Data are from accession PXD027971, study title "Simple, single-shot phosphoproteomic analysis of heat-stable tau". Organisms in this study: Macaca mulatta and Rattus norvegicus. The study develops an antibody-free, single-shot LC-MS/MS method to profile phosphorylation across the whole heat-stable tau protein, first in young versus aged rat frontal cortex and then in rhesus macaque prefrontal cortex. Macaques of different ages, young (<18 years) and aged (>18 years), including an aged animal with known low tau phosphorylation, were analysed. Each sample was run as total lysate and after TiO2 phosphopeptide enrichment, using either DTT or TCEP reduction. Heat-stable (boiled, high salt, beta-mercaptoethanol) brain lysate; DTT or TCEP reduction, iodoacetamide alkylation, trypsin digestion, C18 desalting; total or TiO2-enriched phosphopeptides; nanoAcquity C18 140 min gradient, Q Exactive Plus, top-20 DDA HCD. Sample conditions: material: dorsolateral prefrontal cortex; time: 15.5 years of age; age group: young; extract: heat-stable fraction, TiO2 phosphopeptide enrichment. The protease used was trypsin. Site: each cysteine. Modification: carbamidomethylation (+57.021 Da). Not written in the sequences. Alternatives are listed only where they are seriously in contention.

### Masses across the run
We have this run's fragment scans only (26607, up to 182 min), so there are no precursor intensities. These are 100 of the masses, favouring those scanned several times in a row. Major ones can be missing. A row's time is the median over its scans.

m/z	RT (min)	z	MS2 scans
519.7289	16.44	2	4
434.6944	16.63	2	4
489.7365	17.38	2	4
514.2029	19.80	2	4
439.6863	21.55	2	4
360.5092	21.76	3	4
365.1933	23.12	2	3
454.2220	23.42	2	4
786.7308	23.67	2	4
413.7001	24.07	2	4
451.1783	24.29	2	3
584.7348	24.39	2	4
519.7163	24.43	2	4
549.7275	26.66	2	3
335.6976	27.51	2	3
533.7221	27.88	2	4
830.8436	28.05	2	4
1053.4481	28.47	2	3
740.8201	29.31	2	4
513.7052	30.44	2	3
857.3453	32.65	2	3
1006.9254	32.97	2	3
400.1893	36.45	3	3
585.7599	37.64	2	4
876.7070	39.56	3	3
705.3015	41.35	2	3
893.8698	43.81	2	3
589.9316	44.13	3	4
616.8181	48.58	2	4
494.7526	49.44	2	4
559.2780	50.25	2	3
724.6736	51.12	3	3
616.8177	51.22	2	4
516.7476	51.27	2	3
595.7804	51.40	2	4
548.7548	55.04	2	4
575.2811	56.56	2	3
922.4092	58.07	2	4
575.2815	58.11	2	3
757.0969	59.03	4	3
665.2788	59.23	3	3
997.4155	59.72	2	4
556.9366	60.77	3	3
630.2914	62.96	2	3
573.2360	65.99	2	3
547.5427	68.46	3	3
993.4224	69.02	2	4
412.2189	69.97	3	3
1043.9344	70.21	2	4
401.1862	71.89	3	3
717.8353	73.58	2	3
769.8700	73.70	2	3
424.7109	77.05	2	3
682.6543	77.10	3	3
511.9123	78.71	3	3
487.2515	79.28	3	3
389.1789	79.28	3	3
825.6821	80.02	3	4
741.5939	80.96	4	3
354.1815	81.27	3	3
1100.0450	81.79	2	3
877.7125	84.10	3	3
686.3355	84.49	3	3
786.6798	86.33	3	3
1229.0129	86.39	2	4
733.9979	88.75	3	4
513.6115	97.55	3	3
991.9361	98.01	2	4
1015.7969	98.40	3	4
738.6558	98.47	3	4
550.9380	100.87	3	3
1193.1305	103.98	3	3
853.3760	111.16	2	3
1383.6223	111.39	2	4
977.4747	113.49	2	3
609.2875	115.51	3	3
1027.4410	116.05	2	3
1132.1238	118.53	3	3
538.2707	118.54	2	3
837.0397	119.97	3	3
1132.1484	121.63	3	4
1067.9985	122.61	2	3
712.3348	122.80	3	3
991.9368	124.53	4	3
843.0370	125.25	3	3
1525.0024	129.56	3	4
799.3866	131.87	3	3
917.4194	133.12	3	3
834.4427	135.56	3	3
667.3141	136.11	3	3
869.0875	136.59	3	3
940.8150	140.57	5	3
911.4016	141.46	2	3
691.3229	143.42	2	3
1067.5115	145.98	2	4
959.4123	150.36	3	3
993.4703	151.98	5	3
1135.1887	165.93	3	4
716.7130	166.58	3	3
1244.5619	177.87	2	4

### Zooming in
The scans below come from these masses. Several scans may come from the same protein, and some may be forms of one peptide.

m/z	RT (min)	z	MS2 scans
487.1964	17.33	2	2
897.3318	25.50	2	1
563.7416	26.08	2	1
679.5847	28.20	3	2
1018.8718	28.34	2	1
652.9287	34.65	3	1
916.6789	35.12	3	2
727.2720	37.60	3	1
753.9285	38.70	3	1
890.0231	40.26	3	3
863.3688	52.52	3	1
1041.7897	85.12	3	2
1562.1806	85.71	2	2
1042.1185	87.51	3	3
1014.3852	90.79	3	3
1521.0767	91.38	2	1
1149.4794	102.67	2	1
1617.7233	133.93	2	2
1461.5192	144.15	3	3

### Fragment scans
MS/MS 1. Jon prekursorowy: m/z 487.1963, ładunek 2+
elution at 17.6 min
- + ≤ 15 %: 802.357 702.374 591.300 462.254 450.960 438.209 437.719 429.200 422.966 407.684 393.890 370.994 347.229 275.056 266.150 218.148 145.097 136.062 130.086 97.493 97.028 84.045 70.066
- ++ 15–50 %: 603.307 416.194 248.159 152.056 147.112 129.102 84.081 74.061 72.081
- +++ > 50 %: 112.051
Candidate: TS[+79.9663]NEDVTK - moderate / T[+79.9663]SNEDVTK - very weak
Positional isomers that this scan does not fully resolve.
Annotated peaks (first sequence): 72.081 immonium V | 74.061 a1 | 84.045 immonium E-18 | 84.081 immonium K-17 | 129.102 y1-18 | 130.086 y1-17 | 147.112 y1 | 248.159 y2 | 347.229 y3 | 438.209 precursor-98^2+ | 462.254 y4 | 591.300 y5

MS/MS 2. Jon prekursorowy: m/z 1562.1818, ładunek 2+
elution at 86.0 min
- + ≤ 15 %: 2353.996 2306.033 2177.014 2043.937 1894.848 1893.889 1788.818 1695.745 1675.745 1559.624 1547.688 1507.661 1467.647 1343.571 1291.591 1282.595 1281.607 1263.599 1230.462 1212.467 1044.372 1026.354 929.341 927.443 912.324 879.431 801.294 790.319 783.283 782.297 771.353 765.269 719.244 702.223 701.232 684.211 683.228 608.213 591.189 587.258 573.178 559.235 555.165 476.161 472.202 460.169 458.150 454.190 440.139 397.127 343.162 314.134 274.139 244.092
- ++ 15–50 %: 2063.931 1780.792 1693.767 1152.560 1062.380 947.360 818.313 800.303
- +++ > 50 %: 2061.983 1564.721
Candidate: DGSSEDQVEDPALSEPGEEPQRPSPSEPGT - very strong
Annotated peaks: 244.092 int(DQ) | 274.139 y3 | 314.134 int(SEP) | 343.162 int(DQV) | 458.150 b5-18 | 460.169 int(SEDQ) | 472.202 y5-18 | 476.161 b5 | 573.178 b6-18 | 587.258 y6 | 591.189 b6 | 701.232 b7-18 | 702.223 b7-17 | 719.244 b7 | 771.353 y8 | 790.319 a8 | 800.303 b8-18 | 801.294 b8-17 | 818.313 b8 | 927.443 y9 | 929.341 b9-18 | 947.360 b9 | 1044.372 b10-18 | 1062.380 b10 | 1152.560 y11 | 1212.467 b12-18 | 1230.462 b12 | 1263.599 y12-18 | 1281.607 y12 | 1343.571 b13 | 1467.647 y14 | 1547.688 y15-17 | 1559.624 b15 | 1564.721 y15 | 1675.745 y16-18 | 1693.767 y16 | 1780.792 y17 | 1893.889 y18 | 2043.937 y20-18 | 2061.983 y20 | 2177.014 y21 | 2306.033 y22

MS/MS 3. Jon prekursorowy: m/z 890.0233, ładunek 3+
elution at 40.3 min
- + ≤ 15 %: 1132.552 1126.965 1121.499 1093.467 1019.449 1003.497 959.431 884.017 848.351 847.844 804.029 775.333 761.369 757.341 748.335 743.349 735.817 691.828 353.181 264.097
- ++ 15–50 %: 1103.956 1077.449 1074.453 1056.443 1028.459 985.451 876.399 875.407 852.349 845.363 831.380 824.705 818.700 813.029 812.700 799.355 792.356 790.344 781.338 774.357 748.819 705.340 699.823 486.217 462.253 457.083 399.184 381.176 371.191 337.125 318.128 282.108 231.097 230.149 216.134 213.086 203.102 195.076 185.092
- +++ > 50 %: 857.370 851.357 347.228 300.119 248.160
Candidate: ETSVSKEDT[+79.9663]DHEEKTS[+79.9663]NEDVTK - strong / ETSVSKEDT[+79.9663]DHEEKT[+79.9663]SNEDVTK - very weak
Positional isomers that this scan does not fully resolve.
Annotated peaks (first sequence): 203.102 a2 | 213.086 b2-18 | 216.134 int(SK) | 230.149 y2-18 | 231.097 b2 | 248.160 y2 | 300.119 b3-18 | 318.128 b3 | 347.228 y3 | 353.181 y6^2+ | 399.184 b4-18 | 462.253 y4 | 486.217 b5-18 | 699.823 y12-98^2+ | 705.340 y6 | 743.349 b7-18 | 748.819 y12^2+ | 757.341 y13-98^2+ | 761.369 b7 | 774.357 y7-98 | 799.355 b14-98^2+ | 847.844 y14-98^2+ | 848.351 b14^2+ | 857.370 precursor-98^3+ | 875.407 y8-98 | 876.399 b8 | 884.017 precursor-18^3+ | 959.431 b9-98 | 1003.497 y9-98 | 1074.453 b10-98 | 1077.449 y18-98^2+ | 1126.965 y19-98^2+ | 1132.552 y10-98

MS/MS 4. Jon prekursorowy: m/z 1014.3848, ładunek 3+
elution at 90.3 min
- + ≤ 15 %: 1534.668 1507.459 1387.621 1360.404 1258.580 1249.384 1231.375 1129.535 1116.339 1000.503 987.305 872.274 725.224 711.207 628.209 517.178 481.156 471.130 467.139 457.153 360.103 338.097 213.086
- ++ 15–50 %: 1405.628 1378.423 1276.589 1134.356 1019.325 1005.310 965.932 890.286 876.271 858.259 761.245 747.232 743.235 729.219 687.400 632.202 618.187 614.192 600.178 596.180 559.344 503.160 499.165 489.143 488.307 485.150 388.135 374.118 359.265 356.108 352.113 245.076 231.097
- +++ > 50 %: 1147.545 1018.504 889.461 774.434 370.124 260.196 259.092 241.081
Candidate: EEDEEEEEDDEEEEEEEDSQAEVLK - very strong
Annotated peaks: 231.097 a2 | 241.081 b2-18 | 245.076 int(ED) | 259.092 b2 | 260.196 y2 | 356.108 b3-18 | 359.265 y3 | 360.103 int(EDD) | 370.124 int(EEE-18) | 374.118 b3 | 388.135 int(EEE) | 485.150 b4-18 | 488.307 y4 | 489.143 int(EEDD) | 503.160 b4 | 517.178 int(EEEE) | 559.344 y5 | 614.192 b5-18 | 632.202 b5 | 687.400 y6 | 743.235 b6-18 | 761.245 b6 | 774.434 y7 | 872.274 b7-18 | 889.461 y8 | 890.286 b7 | 1018.504 y9 | 1019.325 b8 | 1116.339 b9-18 | 1129.535 y10-18 | 1134.356 b9 | 1147.545 y10 | 1231.375 b10-18 | 1249.384 b10 | 1258.580 y11-18 | 1276.589 y11 | 1360.404 b11-18 | 1378.423 b11 | 1387.621 y12-18 | 1405.628 y12 | 1507.459 b12 | 1534.668 y13

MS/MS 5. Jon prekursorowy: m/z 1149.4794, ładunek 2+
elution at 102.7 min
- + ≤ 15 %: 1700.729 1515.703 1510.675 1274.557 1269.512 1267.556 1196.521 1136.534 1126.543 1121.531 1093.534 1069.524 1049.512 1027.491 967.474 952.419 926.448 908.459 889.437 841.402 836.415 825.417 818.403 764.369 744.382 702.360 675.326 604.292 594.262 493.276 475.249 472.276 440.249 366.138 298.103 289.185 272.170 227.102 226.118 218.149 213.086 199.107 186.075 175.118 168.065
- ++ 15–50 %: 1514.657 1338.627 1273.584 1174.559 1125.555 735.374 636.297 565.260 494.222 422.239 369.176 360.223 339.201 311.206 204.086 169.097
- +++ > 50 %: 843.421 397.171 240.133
Candidate: [-17.0265]-QADVPAAVT[+79.9663]DAAATT[+79.9663]PAAEDAAK - moderate / [-17.0265]-QADVPAAVT[+79.9663]DAAAT[+79.9663]TPAAEDAAK - very weak
Positional isomers that this scan does not fully resolve.
Annotated peaks (first sequence): 218.149 y2 | 240.133 int(PAA) | 289.185 y3 | 298.103 b3 | 339.201 int(VPAA) | 369.176 a4 | 397.171 b4 | 494.222 b5 | 565.260 b6 | 604.292 y6 | 636.297 b7 | 675.326 y7 | 818.403 b9-98 | 1196.521 y12 | 1267.556 y13

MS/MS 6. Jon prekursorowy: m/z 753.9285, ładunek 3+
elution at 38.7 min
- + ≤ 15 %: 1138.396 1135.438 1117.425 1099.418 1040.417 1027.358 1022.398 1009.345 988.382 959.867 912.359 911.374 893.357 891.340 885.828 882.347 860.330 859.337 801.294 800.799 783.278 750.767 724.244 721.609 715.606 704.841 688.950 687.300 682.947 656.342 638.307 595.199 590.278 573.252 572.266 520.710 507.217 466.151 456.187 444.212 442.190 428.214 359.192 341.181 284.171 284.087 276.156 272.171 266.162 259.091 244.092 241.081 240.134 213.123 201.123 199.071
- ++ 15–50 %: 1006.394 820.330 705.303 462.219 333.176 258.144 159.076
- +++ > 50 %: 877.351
Candidate: TGVTSTS[+79.9663]DS[+79.9663]EEEGDDQEGEK - very weak / TGVTS[+79.9663]TS[+79.9663]DSEEEGDDQEGEK - very weak / TGVTST[+79.9663]S[+79.9663]DSEEEGDDQEGEK - very weak / TGVTS[+79.9663]TSDS[+79.9663]EEEGDDQEGEK - very weak
Positional isomers that this scan does not fully resolve.
Annotated peaks (first sequence): 159.076 b2 | 201.123 int(VT) | 240.134 b3-18 | 241.081 int(EE-18) | 244.092 int(DQ) | 258.144 b3 | 259.091 int(EE) | 276.156 y2 | 333.176 y3 | 341.181 b4-18 | 359.192 b4 | 428.214 b5-18 | 444.212 y4-18 | 462.219 y4 | 572.266 y5-18 | 573.252 y5-17 | 590.278 y5 | 705.303 y6 | 820.330 y7 | 859.337 y8-18 | 860.330 y8-17 | 877.351 y8 | 988.382 y9-18 | 1006.394 y9 | 1027.358 b10-98 | 1117.425 y10-18 | 1135.438 y10

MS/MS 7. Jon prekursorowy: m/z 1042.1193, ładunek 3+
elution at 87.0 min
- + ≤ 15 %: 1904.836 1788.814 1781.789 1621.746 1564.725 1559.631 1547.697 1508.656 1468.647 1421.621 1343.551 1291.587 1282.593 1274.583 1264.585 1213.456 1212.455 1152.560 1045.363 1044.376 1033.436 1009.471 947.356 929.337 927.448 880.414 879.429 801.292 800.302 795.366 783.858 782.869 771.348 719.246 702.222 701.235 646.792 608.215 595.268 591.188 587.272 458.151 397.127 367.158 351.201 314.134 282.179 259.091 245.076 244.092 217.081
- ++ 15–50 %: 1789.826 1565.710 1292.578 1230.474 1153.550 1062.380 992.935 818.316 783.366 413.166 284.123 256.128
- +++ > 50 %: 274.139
Against scan 2, the neutral mass is about 0.99 Da heavier. Recurring here: scan 2's b10, b12, b13, b15, y3, y6, y8 and y9. Shifted by that mass: scan 2's y11 to 1153.550, y12 to 1282.593, y14 to 1468.647, y15 to 1565.710, y17 to 1781.789.
Candidate: DGSSEDQVEDPALSEPGEEPQ[+0.9840]RPSPSEPGT - strong
Annotated peaks: 217.081 int(SE) | 244.092 int(DQ) | 245.076 int(ED) | 256.128 y3-18 | 259.091 int(EE) | 274.139 y3 | 282.179 int(PAL) | 284.123 int(DPA) | 314.134 int(SEP) | 413.166 int(EDPA) | 458.151 b5-18 | 587.272 y6 | 591.188 b6 | 595.268 int(PSPSEP) | 701.235 b7-18 | 702.222 b7-17 | 719.246 b7 | 771.348 y8 | 783.366 y15^2+ | 800.302 b8-18 | 801.292 b8-17 | 818.316 b8 | 927.448 y9 | 929.337 b9-18 | 947.356 b9 | 1044.376 b10-18 | 1045.363 b10-17 | 1062.380 b10 | 1153.550 y11 | 1212.455 b12-18 | 1213.456 b12-17 | 1230.474 b12 | 1264.585 y12-18 | 1282.593 y12 | 1343.551 b13 | 1468.647 y14 | 1547.697 y15-18 | 1559.631 b15 | 1565.710 y15 | 1781.789 y17

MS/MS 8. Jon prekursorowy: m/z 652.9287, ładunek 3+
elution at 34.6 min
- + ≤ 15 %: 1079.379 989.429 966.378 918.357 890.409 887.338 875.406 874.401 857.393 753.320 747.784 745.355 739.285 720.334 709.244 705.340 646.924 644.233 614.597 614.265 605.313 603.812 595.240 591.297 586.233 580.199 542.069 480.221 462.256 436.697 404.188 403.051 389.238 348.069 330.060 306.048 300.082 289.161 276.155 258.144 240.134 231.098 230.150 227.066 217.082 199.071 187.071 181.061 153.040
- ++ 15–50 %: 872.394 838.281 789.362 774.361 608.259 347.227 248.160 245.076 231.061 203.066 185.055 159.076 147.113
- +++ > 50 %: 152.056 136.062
Against scan 3, this peptide measures about 711.28 Da lighter. Shared peaks include scan 3's y2, y3, y4 and y6.
Candidate: EDTDHEEKTS[+79.9663]NEDVTK - strong / EDTDHEEKT[+79.9663]SNEDVTK - very weak
Positional isomers that this scan does not fully resolve.
Annotated peaks (first sequence): 147.113 y1 | 217.082 a2 | 227.066 b2-18 | 230.150 y2-18 | 245.076 b2 | 248.160 y2 | 347.227 y3 | 462.256 y4 | 580.199 b5-18 | 591.297 y5 | 646.924 precursor-18^3+ | 705.340 y6 | 709.244 b6-18 | 774.361 y7-98 | 838.281 b7-18 | 875.406 y8-98 | 966.378 b8-18

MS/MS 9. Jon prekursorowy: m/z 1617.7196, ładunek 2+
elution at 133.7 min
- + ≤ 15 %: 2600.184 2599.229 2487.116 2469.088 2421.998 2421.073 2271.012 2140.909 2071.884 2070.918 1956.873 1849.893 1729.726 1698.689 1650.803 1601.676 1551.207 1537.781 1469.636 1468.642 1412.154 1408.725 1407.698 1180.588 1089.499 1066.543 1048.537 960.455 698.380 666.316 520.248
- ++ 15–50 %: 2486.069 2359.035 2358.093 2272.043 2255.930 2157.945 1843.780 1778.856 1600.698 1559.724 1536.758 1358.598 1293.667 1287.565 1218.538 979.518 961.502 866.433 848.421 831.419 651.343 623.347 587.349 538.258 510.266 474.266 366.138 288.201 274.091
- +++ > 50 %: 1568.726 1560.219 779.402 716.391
Candidate: IAESHLQSISNLNENQAS[+79.9663]EEEDELGELR - very strong
Annotated peaks: 288.201 y2 | 474.266 y4 | 510.266 a5 | 520.248 b5-18 | 538.258 b5 | 587.349 y5 | 623.347 a6 | 651.343 b6 | 698.380 y6-18 | 716.391 y6 | 779.402 b7 | 831.419 y7 | 848.421 b8-18 | 866.433 b8 | 960.455 y8 | 961.502 b9-18 | 979.518 b9 | 1048.537 b10-18 | 1066.543 b10 | 1089.499 y9 | 1180.588 b11 | 1218.538 y10 | 1287.565 y11-98 | 1293.667 b12 | 1358.598 y12-98 | 1412.154 y25-98^2+ | 1536.758 b14 | 1568.726 precursor-98^2+ | 1600.698 y14-98 | 1650.803 b15 | 1698.689 y14 | 1729.726 y15-98 | 1778.856 b16 | 1843.780 y16-98 | 1849.893 b17 | 1956.873 y17-98 | 2070.918 y18-98 | 2157.945 y19-98 | 2255.930 y19 | 2271.012 y20-98 | 2421.073 b22-98 | 2599.229 y23-98

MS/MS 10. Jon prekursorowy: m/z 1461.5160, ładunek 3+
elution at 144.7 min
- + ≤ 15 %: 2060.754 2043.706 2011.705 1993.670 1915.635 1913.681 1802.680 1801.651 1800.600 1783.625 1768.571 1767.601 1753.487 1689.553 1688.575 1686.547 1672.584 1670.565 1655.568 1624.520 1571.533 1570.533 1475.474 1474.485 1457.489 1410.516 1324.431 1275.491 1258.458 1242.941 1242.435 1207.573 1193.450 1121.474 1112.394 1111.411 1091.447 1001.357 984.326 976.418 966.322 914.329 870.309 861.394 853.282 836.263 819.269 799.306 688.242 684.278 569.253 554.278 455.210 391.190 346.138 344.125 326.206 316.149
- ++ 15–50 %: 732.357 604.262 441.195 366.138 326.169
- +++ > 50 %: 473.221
Candidate: FSEMM[+15.9949]NNMGGDEDVDLPEVDGADDDS[+79.9663]QDS[+79.9663]DDEKMPDLE - weak / FSEM[+15.9949]MNNMGGDEDVDLPEVDGADDDS[+79.9663]QDS[+79.9663]DDEKMPDLE - weak
Positional isomers that this scan does not fully resolve.
Annotated peaks (first sequence): 326.169 int(DLP) | 344.125 int(MPD) | 346.138 b3-18 | 441.195 int(PEVD) | 455.210 y4-18 | 473.221 y4 | 569.253 int(PEVDGA) | 604.262 y5 | 732.357 y6 | 853.282 b7-17 | 861.394 y7 | 870.309 b7 | 976.418 y8 | 984.326 b8-17 | 1001.357 b8 | 1091.447 y9 | 1242.435 y22-98^2+ | 1242.941 y22-98^2+ iso1 | 1258.458 y10 | 1275.491 y11-98 | 1474.485 b13 | 1570.533 y13-98 | 1571.533 y13-98 iso1 | 1670.565 b15-18 | 1688.575 b15 | 1800.600 y15-98 | 1801.651 b16 | 1915.635 y16-98 | 2043.706 y18-98

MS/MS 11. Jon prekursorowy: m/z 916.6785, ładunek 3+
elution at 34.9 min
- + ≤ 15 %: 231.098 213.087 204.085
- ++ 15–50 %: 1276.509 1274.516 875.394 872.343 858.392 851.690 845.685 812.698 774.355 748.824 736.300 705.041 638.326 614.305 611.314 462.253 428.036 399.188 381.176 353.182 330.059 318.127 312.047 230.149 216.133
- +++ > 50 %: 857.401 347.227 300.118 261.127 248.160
Candidate: ETSVS[+79.9663]KEDT[+79.9663]DHEEKTS[+79.9663]NEDVTK - weak / ETS[+79.9663]VS[+79.9663]KEDTDHEEKTS[+79.9663]NEDVTK - very weak / ETS[+79.9663]VSKEDT[+79.9663]DHEEKTS[+79.9663]NEDVTK - very weak / ETSVS[+79.9663]KEDT[+79.9663]DHEEKT[+79.9663]SNEDVTK - very weak
Positional isomers that this scan does not fully resolve.
Annotated peaks (first sequence): 213.087 b2-18 | 230.149 y2-18 | 231.098 b2 | 248.160 y2 | 300.118 b3-18 | 318.127 b3 | 347.227 y3 | 399.188 b4-18 | 462.253 y4 | 614.305 b6-98 | 748.824 y12^2+ | 774.355 y7-98 | 858.392 b8-98 | 872.343 y7 | 875.394 y8-98

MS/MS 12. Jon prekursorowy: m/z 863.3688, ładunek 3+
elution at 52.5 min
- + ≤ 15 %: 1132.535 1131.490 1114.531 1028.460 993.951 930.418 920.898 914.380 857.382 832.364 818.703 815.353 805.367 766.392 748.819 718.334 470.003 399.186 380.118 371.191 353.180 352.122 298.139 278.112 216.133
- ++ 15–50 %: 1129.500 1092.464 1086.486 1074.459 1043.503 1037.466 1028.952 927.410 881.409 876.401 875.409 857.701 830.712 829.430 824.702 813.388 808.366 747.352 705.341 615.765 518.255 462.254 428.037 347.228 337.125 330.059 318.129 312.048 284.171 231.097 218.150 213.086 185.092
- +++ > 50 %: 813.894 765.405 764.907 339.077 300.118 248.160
Against scan 3, the neutral mass is about 79.96 Da lighter. Shared peaks include scan 3's b3, b8, y2, y3, y4, y6, y6^2+ and y12^2+. Moved by the same mass, divided by the ion's charge: that scan's b14^2+ to 808.366.
Candidate: ETSVSKEDTDHEEKTS[+79.9663]NEDVTK - weak / ETSVSKEDTDHEEKT[+79.9663]SNEDVTK - weak
Positional isomers that this scan does not fully resolve.
Annotated peaks (first sequence): 213.086 b2-18 | 231.097 b2 | 248.160 y2 | 300.118 b3-18 | 318.129 b3 | 347.228 y3 | 353.180 y6^2+ | 399.186 b4-18 | 462.254 y4 | 615.765 y10^2+ | 705.341 y6 | 748.819 y12^2+ | 808.366 b14^2+ | 830.712 precursor-98^3+ | 857.701 precursor-17^3+ | 875.409 y8-98 | 876.401 b8 | 914.380 y15^2+ | 993.951 y17-98^2+ | 1037.466 y18-98^2+ | 1074.459 b10-18 | 1092.464 b10 | 1132.535 y10-98

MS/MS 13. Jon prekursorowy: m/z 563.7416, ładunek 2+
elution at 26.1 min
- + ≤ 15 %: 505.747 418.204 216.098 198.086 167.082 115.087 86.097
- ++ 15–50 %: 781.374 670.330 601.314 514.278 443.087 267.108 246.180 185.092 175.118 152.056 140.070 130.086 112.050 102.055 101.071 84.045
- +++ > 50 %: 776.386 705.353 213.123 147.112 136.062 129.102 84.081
Candidate: no peptide assigned

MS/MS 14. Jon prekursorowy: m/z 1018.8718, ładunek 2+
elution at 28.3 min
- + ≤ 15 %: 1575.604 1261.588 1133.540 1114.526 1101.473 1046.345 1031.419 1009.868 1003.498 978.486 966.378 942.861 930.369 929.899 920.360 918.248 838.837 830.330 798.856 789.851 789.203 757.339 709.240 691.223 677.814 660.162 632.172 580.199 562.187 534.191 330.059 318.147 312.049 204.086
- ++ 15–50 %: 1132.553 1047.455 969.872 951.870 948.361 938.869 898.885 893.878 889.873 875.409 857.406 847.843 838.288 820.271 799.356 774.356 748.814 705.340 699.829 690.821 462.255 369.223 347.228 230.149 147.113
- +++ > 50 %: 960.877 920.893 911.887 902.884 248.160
Relative to scan 8, this peptide measures about 79.96 Da heavier. The peaks in common include that scan's y1, y2, y3, y4 and y6.
Candidate: EDT[+79.9663]DHEEKTS[+79.9663]NEDVTK - strong
Annotated peaks: 147.113 y1 | 230.149 y2-18 | 248.160 y2 | 347.228 y3 | 462.255 y4 | 580.199 b5-98 | 660.162 b5-18 | 699.829 y12-98^2+ | 705.340 y6 | 709.240 b6-98 | 748.814 y12^2+ | 757.339 y13-98^2+ | 774.356 y7-98 | 789.203 b6-18 | 838.288 b7-98 | 847.843 y14-98^2+ | 875.409 y8-98 | 918.248 b7-18 | 966.378 b8-98 | 969.872 precursor-98^2+ | 1003.498 y9-98 | 1009.868 precursor-18^2+ | 1046.345 b8-18 | 1101.473 y9 | 1132.553 y10-98 | 1261.588 y11-98

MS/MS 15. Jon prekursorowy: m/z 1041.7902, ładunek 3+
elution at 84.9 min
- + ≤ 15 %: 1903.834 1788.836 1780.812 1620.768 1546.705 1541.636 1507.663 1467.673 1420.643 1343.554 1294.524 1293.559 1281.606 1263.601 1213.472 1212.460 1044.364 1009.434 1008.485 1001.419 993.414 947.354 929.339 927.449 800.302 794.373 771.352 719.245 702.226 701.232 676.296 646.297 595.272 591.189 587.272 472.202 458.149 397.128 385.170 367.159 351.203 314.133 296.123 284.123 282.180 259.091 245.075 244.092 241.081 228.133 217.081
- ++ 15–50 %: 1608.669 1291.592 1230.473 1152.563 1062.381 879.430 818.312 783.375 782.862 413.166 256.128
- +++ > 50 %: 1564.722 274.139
Same neutral mass as scan 2, at another charge. The peaks in common include scan 2's y6, y8, y9, y11, y12, y14, y15 and y17.
Candidate: DGSSEDQVEDPALSEPGEEPQRPSPSEPGT - very strong
Annotated peaks: 217.081 int(SE) | 228.133 int(QV) | 241.081 int(EE-18) | 244.092 int(DQ) | 245.075 int(ED) | 256.128 y3-18 | 259.091 int(EE) | 274.139 y3 | 282.180 int(PAL) | 284.123 int(DPA) | 296.123 int(SEP-18) | 314.133 int(SEP) | 385.170 y4-18 | 413.166 int(EDPA) | 458.149 b5-18 | 472.202 y5-18 | 587.272 y6 | 591.189 b6 | 595.272 int(PSPSEP) | 701.232 b7-18 | 702.226 b7-17 | 719.245 b7 | 771.352 y8 | 782.862 y15^2+ | 800.302 b8-18 | 818.312 b8 | 927.449 y9 | 929.339 b9-18 | 947.354 b9 | 1044.364 b10-18 | 1062.381 b10 | 1152.563 y11 | 1212.460 b12-18 | 1213.472 b12-18 iso1 | 1230.473 b12 | 1263.601 y12-18 | 1281.606 y12 | 1343.554 b13 | 1467.673 y14 | 1541.636 b15-18 | 1546.705 y15-18 | 1564.722 y15 | 1780.812 y17

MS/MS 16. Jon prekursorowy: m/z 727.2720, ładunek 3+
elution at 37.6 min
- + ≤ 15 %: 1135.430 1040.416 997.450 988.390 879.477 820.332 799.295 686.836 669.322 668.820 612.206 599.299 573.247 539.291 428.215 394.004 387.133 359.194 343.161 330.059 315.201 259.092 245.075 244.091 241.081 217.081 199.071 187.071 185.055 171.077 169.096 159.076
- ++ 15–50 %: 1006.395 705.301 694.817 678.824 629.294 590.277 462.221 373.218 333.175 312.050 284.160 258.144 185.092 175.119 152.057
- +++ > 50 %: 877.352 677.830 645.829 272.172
Candidate: TGVTS[+79.9663]TSDSEEEGDDQEGEK - very weak / TGVTSTS[+79.9663]DSEEEGDDQEGEK - very weak / TGVTSTSDS[+79.9663]EEEGDDQEGEK - very weak / TGVTST[+79.9663]SDSEEEGDDQEGEK - very weak
Positional isomers that this scan does not fully resolve.
Annotated peaks (first sequence): 159.076 b2 | 258.144 b3 | 333.175 y3 | 359.194 b4 | 428.215 b5-98 | 462.221 y4 | 573.247 y5-17 | 590.277 y5 | 705.301 y6 | 820.332 y7 | 877.352 y8 | 988.390 y9-18 | 1006.395 y9 | 1135.430 y10

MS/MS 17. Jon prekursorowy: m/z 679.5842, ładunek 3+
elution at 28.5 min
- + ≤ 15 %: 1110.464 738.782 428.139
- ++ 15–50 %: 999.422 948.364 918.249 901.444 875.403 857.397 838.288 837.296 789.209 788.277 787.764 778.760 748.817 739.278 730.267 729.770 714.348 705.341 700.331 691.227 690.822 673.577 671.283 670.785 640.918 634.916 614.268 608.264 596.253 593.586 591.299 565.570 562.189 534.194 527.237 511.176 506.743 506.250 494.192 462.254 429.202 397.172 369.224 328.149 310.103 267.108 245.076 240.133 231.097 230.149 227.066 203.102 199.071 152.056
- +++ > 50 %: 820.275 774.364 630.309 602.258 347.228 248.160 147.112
The same neutral mass as scan 14, in a different charge state and at about the same time. The peaks in common include scan 14's y1, y2, y3, y4, y6 and y12^2+.
Candidate: EDT[+79.9663]DHEEKTS[+79.9663]NEDVTK - strong / EDT[+79.9663]DHEEKT[+79.9663]SNEDVTK - very weak
Positional isomers that this scan does not fully resolve.
Annotated peaks (first sequence): 147.112 y1 | 227.066 b2-18 | 230.149 y2-18 | 245.076 b2 | 248.160 y2 | 347.228 y3 | 462.254 y4 | 511.176 int(DHEE) | 591.299 y5 | 671.283 y11-18^2+ | 673.577 precursor-18^3+ | 705.341 y6 | 748.817 y12^2+ | 774.364 y7-98 | 789.209 b6-18 | 838.288 b7-98 | 875.403 y8-98 | 918.249 b7-18

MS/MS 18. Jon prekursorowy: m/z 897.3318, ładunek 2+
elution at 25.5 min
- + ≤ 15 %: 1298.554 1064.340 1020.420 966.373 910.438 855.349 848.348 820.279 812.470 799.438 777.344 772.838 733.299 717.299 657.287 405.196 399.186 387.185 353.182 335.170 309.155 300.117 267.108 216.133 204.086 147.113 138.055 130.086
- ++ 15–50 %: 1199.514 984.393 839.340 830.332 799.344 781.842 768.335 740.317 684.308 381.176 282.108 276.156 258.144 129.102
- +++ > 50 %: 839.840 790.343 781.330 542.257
Candidate: ETS[+79.9663]VSKEDT[+79.9663]DHEEK - strong / ET[+79.9663]SVSKEDT[+79.9663]DHEEK - very weak / ETSVS[+79.9663]KEDT[+79.9663]DHEEK - very weak
Positional isomers that this scan does not fully resolve.
Annotated peaks (first sequence): 129.102 y1-18 | 130.086 y1-17 | 147.113 y1 | 258.144 y2-18 | 276.156 y2 | 300.117 b3-98 | 387.185 y3-18 | 399.186 b4-98 | 405.196 y3 | 542.257 y4 | 657.287 y5 | 733.299 y12-98^2+ | 740.317 y6-98 | 820.279 y6-18 | 848.348 precursor-98^2+ | 855.349 y7-98 | 984.393 y8-98 | 1199.514 y10-98

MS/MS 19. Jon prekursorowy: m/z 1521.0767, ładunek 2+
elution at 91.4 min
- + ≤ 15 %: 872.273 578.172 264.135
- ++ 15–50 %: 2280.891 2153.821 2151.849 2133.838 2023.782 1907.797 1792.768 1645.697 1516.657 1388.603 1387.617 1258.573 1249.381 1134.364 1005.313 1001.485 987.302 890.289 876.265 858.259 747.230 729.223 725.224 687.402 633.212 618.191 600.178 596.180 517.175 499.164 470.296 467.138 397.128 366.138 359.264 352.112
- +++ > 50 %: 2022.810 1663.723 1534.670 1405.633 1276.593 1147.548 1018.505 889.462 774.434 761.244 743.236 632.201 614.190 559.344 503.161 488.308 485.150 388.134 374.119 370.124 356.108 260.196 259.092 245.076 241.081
Same neutral mass as scan 4, at another charge. The peaks in common include that scan's y6, y7, y8, y9, y10, y11, y12 and y13.
Candidate: EEDEEEEEDDEEEEEEEDSQAEVLK - very strong
Annotated peaks: 241.081 b2-18 | 245.076 int(ED) | 259.092 b2 | 260.196 y2 | 356.108 b3-18 | 359.264 y3 | 370.124 int(EEE-18) | 374.119 b3 | 388.134 int(EEE) | 470.296 y4-18 | 485.150 b4-18 | 488.308 y4 | 503.161 b4 | 517.175 int(EEEE) | 559.344 y5 | 614.190 b5-18 | 632.201 b5 | 687.402 y6 | 743.236 b6-18 | 761.244 b6 | 774.434 y7 | 872.273 b7-18 | 889.462 y8 | 890.289 b7 | 1001.485 y9-17 | 1018.505 y9 | 1134.364 b9 | 1147.548 y10 | 1249.381 b10 | 1258.573 y11-18 | 1276.593 y11 | 1387.617 y12-18 | 1388.603 y12-17 | 1405.633 y12 | 1516.657 y13-18 | 1534.670 y13 | 1645.697 y14-18 | 1663.723 y14 | 1792.768 y15 | 1907.797 y16 | 2022.810 y17 | 2133.838 y18-18 | 2151.849 y18 | 2280.891 y19

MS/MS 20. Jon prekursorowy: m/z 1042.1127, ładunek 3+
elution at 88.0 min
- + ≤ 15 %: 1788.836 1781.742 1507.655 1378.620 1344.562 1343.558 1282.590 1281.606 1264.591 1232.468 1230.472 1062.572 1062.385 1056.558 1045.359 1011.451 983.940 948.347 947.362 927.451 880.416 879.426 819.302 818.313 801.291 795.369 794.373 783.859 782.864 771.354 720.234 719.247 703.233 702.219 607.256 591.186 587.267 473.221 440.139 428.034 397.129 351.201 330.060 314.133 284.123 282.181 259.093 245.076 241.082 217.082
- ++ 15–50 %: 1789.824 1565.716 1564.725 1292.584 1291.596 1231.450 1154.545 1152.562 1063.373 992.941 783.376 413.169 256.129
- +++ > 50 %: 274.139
Candidate: DGSSEDQ[+0.9840]VEDPALSEPGEEPQRPSPSEPGT - weak / DGSSEDQVEDPALSEPGEEPQRPSPSEPGT at M+1 - weak
Deamidation and a 13C precursor both add about 1 Da.
Annotated peaks (first sequence): 217.082 int(SE) | 241.082 int(EE-18) | 245.076 int(ED) | 256.129 y3-18 | 259.093 int(EE) | 274.139 y3 | 282.181 int(PAL) | 284.123 int(DPA) | 314.133 int(SEP) | 413.169 int(EDPA) | 587.267 y6 | 591.186 b6 | 702.219 b7-18 | 720.234 b7 | 771.354 y8 | 782.864 y15^2+ | 801.291 b8-18 | 819.302 b8 | 927.451 y9 | 948.347 b9 | 1045.359 b10-18 | 1063.373 b10 | 1152.562 y11 | 1231.450 b12 | 1264.591 y12-17 | 1281.606 y12 | 1344.562 b13 | 1564.725 y15 | 1565.716 y15 iso1

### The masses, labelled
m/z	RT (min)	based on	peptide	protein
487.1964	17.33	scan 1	TS[+79.9663]NEDVTK (site uncertain)	PSIP1
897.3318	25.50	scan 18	ETS[+79.9663]VSKEDT[+79.9663]DHEEK (site uncertain)	PSIP1
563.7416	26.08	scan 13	unknown	-
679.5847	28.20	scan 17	EDT[+79.9663]DHEEKTS[+79.9663]NEDVTK (site uncertain)	PSIP1
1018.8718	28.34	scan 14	EDT[+79.9663]DHEEKTS[+79.9663]NEDVTK	PSIP1
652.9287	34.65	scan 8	EDTDHEEKTS[+79.9663]NEDVTK (site uncertain)	PSIP1
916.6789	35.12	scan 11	ETSVS[+79.9663]KEDT[+79.9663]DHEEKTS[+79.9663]NEDVTK (only a guess)	PSIP1, if the peptide is right
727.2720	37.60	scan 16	TGVTS[+79.9663]TSDSEEEGDDQEGEK (site uncertain)	PSIP1
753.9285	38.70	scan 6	TGVTSTS[+79.9663]DS[+79.9663]EEEGDDQEGEK (only a guess)	PSIP1, if the peptide is right
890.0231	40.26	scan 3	ETSVSKEDT[+79.9663]DHEEKTS[+79.9663]NEDVTK (site uncertain)	PSIP1
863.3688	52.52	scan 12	ETSVSKEDTDHEEKTS[+79.9663]NEDVTK (site uncertain)	PSIP1
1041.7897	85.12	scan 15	DGSSEDQVEDPALSEPGEEPQRPSPSEPGT	PPP1R1B
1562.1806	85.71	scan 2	DGSSEDQVEDPALSEPGEEPQRPSPSEPGT	PPP1R1B
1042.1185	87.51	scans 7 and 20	DGSSEDQVEDPALSEPGEEPQ[+0.9840]RPSPSEPGT	PPP1R1B
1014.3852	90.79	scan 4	EEDEEEEEDDEEEEEEEDSQAEVLK	PPP1R1B
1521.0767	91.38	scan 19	EEDEEEEEDDEEEEEEEDSQAEVLK	PPP1R1B
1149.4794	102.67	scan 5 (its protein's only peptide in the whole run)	[-17.0265]-QADVPAAVT[+79.9663]DAAATT[+79.9663]PAAEDAAK (site uncertain)	Gap43 (rests on one peptide)
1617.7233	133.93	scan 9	IAESHLQSISNLNENQAS[+79.9663]EEEDELGELR	PPP1R1B
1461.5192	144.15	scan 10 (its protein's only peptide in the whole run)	FSEMM[+15.9949]NNMGGDEDVDLPEVDGADDDS[+79.9663]QDS[+79.9663]DDEKMPDLE (site uncertain)	PTGES3 (rests on one peptide)

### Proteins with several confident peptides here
- Scans 1, 3, 8, 12, 14, 16, 17 and 18: 5 peptides of PC4 and SFRS1-interacting protein (PSIP1, F6W6Z6). These scans cover residues 114-135 and 267-286 of its 533 residues. Scans 6 and 11 may belong here too.
- Scans 2, 4, 7, 9, 15, 19 and 20: 3 peptides of Protein phosphatase 1 regulatory subunit 1B (PPP1R1B, F7CTZ0). These scans cover residues 85-112, 119-143 and 196-225 of its 225 residues.